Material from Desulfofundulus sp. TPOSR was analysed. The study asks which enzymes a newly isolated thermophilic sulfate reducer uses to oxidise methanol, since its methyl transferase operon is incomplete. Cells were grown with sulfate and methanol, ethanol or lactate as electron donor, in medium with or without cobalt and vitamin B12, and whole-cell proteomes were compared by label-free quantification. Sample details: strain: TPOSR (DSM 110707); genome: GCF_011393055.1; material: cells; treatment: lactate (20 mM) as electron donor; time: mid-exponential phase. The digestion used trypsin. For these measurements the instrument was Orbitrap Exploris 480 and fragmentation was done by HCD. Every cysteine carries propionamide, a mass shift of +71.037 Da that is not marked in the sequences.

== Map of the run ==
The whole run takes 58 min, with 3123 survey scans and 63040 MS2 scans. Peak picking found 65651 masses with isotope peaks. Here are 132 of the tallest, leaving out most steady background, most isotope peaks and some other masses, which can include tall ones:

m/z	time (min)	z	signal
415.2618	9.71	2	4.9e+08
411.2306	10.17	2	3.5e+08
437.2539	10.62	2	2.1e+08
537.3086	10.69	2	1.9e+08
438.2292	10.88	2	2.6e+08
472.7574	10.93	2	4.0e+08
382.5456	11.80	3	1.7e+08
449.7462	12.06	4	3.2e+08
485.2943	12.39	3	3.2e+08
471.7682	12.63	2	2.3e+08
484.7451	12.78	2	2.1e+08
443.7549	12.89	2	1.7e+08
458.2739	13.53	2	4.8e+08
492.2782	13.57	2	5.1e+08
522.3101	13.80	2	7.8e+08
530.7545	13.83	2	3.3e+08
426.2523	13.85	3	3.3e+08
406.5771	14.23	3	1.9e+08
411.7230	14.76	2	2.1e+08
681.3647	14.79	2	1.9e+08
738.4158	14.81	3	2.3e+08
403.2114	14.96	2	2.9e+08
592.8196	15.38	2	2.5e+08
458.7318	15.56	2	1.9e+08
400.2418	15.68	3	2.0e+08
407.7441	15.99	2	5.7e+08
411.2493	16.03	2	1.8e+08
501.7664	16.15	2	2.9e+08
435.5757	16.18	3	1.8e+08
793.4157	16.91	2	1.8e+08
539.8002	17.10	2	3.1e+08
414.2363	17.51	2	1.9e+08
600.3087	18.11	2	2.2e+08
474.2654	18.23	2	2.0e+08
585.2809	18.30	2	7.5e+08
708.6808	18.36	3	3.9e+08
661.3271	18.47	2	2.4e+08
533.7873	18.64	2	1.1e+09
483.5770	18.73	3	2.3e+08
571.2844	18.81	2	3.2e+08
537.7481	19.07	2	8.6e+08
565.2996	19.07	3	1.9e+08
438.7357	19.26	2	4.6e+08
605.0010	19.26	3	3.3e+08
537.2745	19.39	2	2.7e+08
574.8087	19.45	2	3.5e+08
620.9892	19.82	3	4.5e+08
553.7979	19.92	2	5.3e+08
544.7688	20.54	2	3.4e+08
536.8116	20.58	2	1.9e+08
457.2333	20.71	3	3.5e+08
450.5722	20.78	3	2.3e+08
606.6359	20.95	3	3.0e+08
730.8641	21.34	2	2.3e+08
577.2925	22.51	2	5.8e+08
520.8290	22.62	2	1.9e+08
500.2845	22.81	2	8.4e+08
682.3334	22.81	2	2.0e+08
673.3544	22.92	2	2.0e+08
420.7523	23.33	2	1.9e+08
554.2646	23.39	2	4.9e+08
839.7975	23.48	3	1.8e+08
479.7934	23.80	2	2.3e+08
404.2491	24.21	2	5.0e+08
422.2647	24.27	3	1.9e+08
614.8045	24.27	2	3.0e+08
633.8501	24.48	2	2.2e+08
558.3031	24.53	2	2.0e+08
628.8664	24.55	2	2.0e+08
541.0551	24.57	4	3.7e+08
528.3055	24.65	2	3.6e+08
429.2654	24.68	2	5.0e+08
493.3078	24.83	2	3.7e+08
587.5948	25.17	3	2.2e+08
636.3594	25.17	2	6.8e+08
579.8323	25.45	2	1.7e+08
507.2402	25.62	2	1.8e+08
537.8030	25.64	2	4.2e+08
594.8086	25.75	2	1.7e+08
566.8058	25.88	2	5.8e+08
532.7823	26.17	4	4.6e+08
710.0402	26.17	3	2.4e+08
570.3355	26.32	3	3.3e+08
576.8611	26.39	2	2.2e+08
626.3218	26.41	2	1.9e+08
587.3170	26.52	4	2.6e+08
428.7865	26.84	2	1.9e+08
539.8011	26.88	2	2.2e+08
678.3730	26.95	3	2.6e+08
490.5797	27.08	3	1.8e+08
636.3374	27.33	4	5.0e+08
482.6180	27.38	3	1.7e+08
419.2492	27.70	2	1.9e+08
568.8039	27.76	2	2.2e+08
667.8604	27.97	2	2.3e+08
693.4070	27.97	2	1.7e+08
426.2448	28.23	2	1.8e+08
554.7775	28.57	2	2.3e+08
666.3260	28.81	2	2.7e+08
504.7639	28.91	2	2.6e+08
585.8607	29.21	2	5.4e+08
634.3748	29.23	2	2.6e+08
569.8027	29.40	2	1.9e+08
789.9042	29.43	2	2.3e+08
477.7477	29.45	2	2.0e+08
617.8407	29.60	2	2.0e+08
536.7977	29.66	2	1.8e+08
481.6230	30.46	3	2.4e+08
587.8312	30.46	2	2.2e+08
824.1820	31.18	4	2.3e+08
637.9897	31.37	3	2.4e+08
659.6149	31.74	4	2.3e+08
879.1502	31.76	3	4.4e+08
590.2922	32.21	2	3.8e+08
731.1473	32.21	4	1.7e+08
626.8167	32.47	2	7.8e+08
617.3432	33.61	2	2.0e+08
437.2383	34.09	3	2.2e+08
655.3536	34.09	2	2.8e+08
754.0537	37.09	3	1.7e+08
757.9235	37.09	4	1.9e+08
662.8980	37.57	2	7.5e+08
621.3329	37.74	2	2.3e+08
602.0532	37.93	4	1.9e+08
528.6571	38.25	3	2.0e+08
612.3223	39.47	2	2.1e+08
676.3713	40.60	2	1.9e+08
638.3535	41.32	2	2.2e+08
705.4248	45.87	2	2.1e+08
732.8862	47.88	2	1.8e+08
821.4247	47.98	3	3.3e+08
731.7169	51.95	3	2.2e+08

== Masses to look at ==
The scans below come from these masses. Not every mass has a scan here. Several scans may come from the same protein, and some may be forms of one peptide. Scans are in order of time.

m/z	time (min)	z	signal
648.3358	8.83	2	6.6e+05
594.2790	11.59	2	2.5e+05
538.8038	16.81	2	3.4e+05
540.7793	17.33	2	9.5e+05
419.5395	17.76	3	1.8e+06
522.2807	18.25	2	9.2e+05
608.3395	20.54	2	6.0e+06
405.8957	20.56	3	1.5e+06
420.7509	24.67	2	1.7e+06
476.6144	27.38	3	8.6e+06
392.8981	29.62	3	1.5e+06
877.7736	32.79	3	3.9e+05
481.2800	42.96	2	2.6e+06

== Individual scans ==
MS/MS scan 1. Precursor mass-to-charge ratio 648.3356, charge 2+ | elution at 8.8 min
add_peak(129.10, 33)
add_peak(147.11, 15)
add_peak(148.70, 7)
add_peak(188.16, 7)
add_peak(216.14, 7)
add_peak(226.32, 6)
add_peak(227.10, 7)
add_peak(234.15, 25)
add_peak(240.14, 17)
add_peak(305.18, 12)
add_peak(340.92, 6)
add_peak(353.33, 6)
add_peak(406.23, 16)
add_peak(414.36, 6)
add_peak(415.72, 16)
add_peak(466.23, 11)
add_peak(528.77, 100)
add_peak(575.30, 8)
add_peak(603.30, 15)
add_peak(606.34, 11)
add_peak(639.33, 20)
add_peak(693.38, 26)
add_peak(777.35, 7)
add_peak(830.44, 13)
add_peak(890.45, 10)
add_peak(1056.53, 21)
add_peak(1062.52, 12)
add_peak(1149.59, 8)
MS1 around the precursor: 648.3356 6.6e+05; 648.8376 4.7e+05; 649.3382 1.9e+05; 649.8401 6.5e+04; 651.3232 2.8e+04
Labelled peaks: none
Candidates: unassigned

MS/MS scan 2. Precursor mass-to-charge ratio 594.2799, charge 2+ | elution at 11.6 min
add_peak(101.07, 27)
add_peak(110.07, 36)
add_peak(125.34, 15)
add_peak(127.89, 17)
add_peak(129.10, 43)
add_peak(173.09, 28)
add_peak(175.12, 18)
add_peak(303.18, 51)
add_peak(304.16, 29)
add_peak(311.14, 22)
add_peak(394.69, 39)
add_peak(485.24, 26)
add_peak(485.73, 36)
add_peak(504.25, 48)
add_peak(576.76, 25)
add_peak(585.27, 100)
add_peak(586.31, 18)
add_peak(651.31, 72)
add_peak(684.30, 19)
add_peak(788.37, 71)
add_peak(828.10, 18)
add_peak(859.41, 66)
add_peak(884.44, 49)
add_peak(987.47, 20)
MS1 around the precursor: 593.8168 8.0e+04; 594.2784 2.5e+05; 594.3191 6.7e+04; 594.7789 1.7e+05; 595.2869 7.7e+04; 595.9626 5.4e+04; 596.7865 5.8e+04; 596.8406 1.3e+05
Labelled peaks:
y1 175.12
y2 304.16
y4 504.25
y5 651.31
y6 788.37
y6++ 394.69
y7 859.41
y8 987.47
y8-H2O++ 485.24
y8-NH3++ 485.73
b3-H2O 311.14
a2 173.09
p-H2O++ 585.27
imm(Q) 101.07
imm(H) 110.07
Candidates:
1. EAQAHFAEER, probability 0.99

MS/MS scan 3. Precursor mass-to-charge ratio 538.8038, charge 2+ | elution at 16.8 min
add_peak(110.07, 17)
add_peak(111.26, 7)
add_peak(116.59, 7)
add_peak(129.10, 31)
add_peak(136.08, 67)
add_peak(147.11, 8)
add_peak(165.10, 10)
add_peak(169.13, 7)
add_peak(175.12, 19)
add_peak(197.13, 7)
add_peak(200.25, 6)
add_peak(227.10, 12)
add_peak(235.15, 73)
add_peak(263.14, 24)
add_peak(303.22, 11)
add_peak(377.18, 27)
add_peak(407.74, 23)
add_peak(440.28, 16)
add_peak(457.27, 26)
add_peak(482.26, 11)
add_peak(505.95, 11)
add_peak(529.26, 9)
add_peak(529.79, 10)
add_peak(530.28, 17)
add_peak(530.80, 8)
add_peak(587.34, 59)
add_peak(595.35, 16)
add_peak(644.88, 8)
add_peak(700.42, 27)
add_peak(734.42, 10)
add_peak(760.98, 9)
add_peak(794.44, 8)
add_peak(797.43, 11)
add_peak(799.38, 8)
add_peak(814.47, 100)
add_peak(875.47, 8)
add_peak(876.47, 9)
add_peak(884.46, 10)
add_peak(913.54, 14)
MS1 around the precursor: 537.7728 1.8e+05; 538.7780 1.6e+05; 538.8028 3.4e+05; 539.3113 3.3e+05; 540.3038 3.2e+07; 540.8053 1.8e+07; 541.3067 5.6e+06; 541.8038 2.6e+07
Labelled peaks:
y1 175.12
y2 303.22
y3 440.28
y4 587.34
y5 700.42
y6 814.47
y6++ 407.74
y7 913.54
y7++ 457.27
b2 263.14
b3 377.18
a2 235.15
imm(H) 110.07
imm(Y) 136.08
Candidates:
1. YVNIFHKR, probability 0.90

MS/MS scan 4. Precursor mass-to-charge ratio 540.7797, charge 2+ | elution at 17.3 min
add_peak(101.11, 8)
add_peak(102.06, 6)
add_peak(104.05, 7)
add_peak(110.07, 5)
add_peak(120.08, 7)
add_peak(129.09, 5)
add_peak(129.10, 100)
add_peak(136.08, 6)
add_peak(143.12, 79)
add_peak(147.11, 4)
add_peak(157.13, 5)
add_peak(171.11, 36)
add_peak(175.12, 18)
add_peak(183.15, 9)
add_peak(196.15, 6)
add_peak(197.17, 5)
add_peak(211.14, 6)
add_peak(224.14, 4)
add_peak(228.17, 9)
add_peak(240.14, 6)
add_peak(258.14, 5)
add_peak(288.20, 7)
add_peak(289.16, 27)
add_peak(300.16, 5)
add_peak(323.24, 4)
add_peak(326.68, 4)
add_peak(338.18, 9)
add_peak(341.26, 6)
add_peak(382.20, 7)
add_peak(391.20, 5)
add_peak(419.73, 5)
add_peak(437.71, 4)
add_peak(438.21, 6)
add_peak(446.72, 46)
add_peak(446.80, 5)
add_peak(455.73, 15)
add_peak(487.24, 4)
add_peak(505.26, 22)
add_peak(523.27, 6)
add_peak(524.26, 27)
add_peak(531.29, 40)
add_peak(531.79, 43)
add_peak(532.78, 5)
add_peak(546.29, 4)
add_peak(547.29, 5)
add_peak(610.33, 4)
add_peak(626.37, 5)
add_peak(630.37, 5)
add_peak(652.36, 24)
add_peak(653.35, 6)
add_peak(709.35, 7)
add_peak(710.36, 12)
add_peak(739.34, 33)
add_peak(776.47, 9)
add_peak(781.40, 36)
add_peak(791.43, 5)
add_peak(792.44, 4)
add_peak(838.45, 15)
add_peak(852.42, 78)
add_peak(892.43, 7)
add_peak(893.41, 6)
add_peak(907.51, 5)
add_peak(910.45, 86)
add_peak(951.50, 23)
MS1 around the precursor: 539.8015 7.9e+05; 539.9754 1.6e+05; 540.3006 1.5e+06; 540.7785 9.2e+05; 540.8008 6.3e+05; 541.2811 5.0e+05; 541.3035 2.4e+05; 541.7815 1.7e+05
Labelled peaks:
y1 175.12
y2 338.18
y3 524.26
y4 652.36
y4++ 326.68
y5 781.40
y5++ 391.20
y6 910.45
y6++ 455.73
y7++ 505.26
b2 171.11
b3 300.16
y5-H2O++ 382.20
y6-H2O 892.43
y6-NH3 893.41
y6-H2O++ 446.72
a2 143.12
int(EK-H2O) 240.14
int(EK) 258.14
imm(K) 101.11
imm(E) 102.06
imm(Y) 136.08
Candidates:
1. AVEEKWYR, probability 0.99

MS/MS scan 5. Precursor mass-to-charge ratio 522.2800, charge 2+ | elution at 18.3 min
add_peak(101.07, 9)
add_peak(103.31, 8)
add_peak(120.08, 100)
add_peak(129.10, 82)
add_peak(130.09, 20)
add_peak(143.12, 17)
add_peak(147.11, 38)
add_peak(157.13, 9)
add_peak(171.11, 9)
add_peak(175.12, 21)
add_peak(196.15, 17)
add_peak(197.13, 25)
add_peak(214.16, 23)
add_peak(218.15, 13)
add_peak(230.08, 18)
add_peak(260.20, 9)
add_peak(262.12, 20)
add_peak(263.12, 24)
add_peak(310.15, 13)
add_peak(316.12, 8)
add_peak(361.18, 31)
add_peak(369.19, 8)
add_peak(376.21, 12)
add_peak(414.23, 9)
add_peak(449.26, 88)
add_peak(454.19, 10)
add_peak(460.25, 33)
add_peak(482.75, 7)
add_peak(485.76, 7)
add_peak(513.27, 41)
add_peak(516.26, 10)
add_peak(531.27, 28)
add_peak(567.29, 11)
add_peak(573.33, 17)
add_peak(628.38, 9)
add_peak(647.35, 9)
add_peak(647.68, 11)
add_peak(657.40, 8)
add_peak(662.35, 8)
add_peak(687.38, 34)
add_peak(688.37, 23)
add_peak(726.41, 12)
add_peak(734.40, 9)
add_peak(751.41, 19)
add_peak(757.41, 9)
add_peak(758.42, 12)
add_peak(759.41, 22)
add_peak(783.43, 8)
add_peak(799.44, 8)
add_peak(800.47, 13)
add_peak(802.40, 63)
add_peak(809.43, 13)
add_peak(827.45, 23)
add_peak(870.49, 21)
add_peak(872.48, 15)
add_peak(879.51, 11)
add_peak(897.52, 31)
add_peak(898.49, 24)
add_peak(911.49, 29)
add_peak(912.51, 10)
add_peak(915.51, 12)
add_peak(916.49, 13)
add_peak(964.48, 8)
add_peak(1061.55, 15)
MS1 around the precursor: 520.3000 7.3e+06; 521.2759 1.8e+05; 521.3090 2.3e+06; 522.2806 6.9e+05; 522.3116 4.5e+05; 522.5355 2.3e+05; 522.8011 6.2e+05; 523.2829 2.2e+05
Labelled peaks:
y1 175.12
y3 361.18
y4 460.25
y5 573.33
y6 687.38
y7 802.40
y8 915.51
b4-NH3 454.19
b5-NH3 567.29
a1 101.07
a2 214.16
p-H2O++ 513.27
Candidates:
1. QLDNIVGER, probability 0.98

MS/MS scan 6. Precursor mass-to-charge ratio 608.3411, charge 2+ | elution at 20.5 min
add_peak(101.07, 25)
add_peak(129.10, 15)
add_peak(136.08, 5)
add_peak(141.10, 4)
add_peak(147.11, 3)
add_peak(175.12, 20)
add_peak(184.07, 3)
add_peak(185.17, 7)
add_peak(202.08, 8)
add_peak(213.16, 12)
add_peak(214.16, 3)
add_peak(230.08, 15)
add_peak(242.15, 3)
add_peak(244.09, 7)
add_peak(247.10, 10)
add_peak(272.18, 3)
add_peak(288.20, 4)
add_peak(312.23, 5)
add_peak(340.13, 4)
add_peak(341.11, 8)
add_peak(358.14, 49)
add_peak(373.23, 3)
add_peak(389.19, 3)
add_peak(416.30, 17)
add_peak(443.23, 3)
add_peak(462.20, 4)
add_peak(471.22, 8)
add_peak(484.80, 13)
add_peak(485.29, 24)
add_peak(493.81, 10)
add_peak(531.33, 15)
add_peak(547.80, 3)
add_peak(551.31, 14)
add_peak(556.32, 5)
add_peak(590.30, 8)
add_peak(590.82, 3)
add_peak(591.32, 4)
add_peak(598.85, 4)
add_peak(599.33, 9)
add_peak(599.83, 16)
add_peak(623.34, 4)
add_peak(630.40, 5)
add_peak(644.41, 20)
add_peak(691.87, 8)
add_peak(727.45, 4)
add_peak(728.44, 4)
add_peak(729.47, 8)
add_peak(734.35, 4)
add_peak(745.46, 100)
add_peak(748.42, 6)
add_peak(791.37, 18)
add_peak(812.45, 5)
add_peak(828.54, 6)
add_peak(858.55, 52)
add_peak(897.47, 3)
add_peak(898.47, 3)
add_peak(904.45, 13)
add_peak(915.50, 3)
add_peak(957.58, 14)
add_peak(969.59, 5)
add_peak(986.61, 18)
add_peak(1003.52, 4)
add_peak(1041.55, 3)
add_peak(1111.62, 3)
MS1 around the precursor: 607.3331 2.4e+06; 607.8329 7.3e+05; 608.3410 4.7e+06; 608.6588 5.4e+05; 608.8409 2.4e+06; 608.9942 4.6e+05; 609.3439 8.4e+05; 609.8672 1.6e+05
Labelled peaks:
y1 175.12
y2 288.20
y3 416.30
y4 531.33
y5 644.41
y6 745.46
y6++ 373.23
y7 858.55
y8 986.61
y8++ 493.81
y9++ 551.31
b2 230.08
b3 358.14
b4 471.22
y6-H2O 727.45
y6-NH3 728.44
y8-H2O++ 484.80
y8-NH3++ 485.29
b3-H2O 340.13
b3-NH3 341.11
a2 202.08
a4 443.23
p-H2O++ 599.33
p-NH3++ 599.83
int(QI-CO) 214.16
int(QI) 242.15
int(DQ) 244.09
imm(Q) 101.07
Candidates:
1. NDQITLDKIR, probability 0.99

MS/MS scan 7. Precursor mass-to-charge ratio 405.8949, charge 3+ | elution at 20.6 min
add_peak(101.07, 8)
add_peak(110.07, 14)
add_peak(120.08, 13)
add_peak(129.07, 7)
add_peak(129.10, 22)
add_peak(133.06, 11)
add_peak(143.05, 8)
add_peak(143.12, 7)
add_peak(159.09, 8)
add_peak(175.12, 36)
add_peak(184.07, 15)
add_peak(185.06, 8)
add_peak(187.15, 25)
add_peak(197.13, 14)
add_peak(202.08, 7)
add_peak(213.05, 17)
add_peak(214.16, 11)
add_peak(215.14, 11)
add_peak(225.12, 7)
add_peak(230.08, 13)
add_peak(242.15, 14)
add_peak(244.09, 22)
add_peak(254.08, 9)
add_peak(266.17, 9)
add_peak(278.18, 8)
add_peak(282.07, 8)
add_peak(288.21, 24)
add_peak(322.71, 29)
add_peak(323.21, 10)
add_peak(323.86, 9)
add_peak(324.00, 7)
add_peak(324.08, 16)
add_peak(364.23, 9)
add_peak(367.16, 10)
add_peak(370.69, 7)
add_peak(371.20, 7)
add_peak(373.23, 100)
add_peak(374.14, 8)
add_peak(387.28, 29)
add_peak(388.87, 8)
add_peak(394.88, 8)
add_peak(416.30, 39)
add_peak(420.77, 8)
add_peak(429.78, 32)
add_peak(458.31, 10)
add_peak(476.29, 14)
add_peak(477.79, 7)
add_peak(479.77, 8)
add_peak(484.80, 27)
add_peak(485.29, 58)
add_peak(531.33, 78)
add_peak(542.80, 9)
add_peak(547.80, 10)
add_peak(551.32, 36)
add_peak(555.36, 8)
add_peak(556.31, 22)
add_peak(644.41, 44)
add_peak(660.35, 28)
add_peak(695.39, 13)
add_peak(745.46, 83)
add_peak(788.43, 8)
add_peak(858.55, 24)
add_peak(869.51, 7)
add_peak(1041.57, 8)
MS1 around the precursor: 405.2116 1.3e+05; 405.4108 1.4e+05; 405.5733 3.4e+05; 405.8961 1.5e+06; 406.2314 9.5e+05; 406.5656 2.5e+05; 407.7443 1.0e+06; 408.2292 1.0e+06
The same neutral mass as scan 6, at another charge and at about the same time. Recurring here: that scan's y2, y3, y4, y5, y6, y6++, y7 and y9++.
Labelled peaks:
y1 175.12
y2 288.21
y3 416.30
y4 531.33
y4++ 266.17
y5 644.41
y5++ 322.71
y6 745.46
y6++ 373.23
y7 858.55
y7++ 429.78
y9++ 551.32
b2 230.08
b9 1041.57
y6-H2O++ 364.23
y7-H2O++ 420.77
y8-H2O++ 484.80
y8-NH3++ 485.29
b2-NH3 213.05
a2 202.08
int(IT-CO) 187.15
int(IT-H2O) 197.13
int(QI-CO) 214.16
int(IT) 215.14
int(QI) 242.15
int(DQ) 244.09
imm(Q) 101.07
Candidates:
1. NDQITLDKIR, probability 0.99
Probable co-eluting peptide: LFRENPAVLR (3+, m/z 405.57): y3 387.28, y4 458.31, y5 555.36, b5 660.35

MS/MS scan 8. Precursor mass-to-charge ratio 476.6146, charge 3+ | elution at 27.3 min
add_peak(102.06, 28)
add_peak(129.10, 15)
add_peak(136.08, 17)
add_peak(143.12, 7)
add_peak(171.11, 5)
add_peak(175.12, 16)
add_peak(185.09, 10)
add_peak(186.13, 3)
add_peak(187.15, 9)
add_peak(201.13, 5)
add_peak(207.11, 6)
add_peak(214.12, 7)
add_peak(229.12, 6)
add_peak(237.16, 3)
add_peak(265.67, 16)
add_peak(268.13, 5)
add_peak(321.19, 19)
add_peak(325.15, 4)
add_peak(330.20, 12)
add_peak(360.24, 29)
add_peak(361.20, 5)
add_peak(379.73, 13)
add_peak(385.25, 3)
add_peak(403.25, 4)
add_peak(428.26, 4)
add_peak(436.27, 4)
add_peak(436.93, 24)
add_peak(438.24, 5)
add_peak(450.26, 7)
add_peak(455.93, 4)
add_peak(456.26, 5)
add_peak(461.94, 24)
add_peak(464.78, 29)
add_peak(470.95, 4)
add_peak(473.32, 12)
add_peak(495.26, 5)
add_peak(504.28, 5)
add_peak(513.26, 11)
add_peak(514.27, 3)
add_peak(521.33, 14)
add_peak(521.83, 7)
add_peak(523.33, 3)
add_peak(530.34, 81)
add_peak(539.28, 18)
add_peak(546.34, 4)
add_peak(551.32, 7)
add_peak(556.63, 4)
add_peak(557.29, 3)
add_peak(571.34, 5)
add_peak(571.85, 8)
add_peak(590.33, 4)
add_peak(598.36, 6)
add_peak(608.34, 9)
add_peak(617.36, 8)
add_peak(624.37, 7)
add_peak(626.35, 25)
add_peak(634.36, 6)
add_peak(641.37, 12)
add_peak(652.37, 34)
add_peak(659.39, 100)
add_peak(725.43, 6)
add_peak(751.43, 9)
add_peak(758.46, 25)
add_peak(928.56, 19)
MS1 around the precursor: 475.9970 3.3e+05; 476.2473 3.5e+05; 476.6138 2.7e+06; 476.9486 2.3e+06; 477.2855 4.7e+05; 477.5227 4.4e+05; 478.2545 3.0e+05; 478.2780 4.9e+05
Labelled peaks: none
Candidates: unassigned

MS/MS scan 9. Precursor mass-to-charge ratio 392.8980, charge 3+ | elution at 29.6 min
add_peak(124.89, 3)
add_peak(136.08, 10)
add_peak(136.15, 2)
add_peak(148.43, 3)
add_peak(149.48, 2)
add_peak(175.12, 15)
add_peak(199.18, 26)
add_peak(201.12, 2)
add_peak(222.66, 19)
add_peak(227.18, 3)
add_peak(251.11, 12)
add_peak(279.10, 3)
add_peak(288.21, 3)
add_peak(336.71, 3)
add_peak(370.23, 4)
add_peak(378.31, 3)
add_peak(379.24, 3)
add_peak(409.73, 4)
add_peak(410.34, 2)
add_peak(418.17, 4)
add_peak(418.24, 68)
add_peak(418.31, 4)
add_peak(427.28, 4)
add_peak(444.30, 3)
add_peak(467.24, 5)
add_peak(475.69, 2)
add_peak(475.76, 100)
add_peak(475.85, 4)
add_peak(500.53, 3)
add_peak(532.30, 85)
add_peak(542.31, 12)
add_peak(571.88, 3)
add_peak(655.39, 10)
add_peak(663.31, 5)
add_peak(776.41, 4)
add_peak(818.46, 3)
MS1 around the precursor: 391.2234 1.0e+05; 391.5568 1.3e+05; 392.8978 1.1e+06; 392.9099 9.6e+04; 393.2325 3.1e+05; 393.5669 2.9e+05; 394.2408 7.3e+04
Labelled peaks:
y1 175.12
y2 288.21
y3 444.30
y3++ 222.66
y5++ 336.71
y6++ 418.24
y7++ 475.76
y8++ 532.30
b2 227.18
y3-NH3 427.28
y4-NH3 542.31
y5-NH3 655.39
y6-NH3 818.46
y7-NH3++ 467.24
a2 199.18
int(DY-CO) 251.11
int(DY) 279.10
imm(Y) 136.08
Candidates:
1. LLDYLDRIR, probability 0.99

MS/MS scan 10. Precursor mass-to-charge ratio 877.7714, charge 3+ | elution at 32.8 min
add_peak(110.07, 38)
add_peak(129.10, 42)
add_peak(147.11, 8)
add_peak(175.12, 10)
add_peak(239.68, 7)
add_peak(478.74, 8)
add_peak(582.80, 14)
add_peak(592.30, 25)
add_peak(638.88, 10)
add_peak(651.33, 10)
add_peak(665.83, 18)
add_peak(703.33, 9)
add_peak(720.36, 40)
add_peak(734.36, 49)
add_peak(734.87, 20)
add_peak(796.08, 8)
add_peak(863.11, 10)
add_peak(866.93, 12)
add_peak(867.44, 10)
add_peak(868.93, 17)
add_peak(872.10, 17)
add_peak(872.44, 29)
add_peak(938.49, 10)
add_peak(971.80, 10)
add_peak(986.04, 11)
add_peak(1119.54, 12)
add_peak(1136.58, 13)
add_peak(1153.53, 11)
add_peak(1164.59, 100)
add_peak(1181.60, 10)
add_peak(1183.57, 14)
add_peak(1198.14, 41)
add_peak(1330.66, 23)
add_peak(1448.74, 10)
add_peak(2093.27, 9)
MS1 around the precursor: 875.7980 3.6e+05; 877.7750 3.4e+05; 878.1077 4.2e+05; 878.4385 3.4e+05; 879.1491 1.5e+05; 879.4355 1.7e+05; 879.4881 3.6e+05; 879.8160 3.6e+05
Labelled peaks:
y1 175.12
y8 938.49
y10 1164.59
y10++ 582.80
y11++ 651.33
y12 1448.74
y15++ 866.93
b8++ 478.74
b10 1183.57
b10++ 592.30
b11 1330.66
b11++ 665.83
b12++ 734.36
y6-H2O 720.36
p-NH3+++ 872.10
imm(H) 110.07
p-NH3+++ isotope 872.44
Candidates:
1. HREFTVEGVQFHPESILTEYGR, probability 0.90

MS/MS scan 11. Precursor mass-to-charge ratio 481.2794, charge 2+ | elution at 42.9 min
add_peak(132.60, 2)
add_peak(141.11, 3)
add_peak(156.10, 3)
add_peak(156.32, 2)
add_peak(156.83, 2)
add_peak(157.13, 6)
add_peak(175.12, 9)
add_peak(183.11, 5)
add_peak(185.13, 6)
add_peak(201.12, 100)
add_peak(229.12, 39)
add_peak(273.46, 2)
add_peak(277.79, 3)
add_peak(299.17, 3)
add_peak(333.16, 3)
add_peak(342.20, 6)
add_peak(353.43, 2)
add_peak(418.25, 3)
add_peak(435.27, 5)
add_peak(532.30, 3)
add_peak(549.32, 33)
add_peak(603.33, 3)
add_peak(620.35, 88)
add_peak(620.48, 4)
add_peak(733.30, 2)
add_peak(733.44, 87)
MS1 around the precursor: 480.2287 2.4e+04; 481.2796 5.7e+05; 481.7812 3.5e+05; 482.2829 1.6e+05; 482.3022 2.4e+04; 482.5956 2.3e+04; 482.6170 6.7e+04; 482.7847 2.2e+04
Labelled peaks:
y1 175.12
y3 435.27
y4 549.32
y5 620.35
y6 733.44
b2 229.12
b3 342.20
y3-NH3 418.25
y5-NH3 603.33
a2 201.12
int(LA-CO) 157.13
int(LA) 185.13
int(LAN) 299.17
int(ANF) 333.16
Candidates:
1. DLLANFLR, probability 0.99

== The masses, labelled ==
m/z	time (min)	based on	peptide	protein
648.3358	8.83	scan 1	no label	-
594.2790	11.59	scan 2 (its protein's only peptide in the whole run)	EAQAHFAEER	Transcriptional regulator, ArsR family (A0A1M6IJY6) (rests on one peptide)
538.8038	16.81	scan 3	YVNIFHKR	surE
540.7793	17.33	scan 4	AVEEKWYR	valS
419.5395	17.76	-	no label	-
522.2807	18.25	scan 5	QLDNIVGER	KRT6B of Homo sapiens (or a close relative), a contaminant
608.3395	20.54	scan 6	NDQITLDKIR	Anthranilate synthase, component II (A0A1M6HGC2)
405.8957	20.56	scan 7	NDQITLDKIR	Anthranilate synthase, component II (A0A1M6HGC2)
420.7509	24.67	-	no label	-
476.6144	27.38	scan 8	no label	-
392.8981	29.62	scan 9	LLDYLDRIR	ATPase (A0A1M6KGH9)
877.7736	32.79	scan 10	HREFTVEGVQFHPESILTEYGR	Anthranilate synthase, component II (A0A1M6HGC2)
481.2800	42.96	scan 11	DLLANFLR	Anthranilate synthase, component II (A0A1M6HGC2)

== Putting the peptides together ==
- Scans 6, 7, 10 and 11: 3 peptides of Anthranilate synthase, component II (SAMN02745219_02009, A0A1M6HGC2, Desulfofundulus thermosubterraneus). These scans cover residues 50-59 and 176-205 of its 213 residues.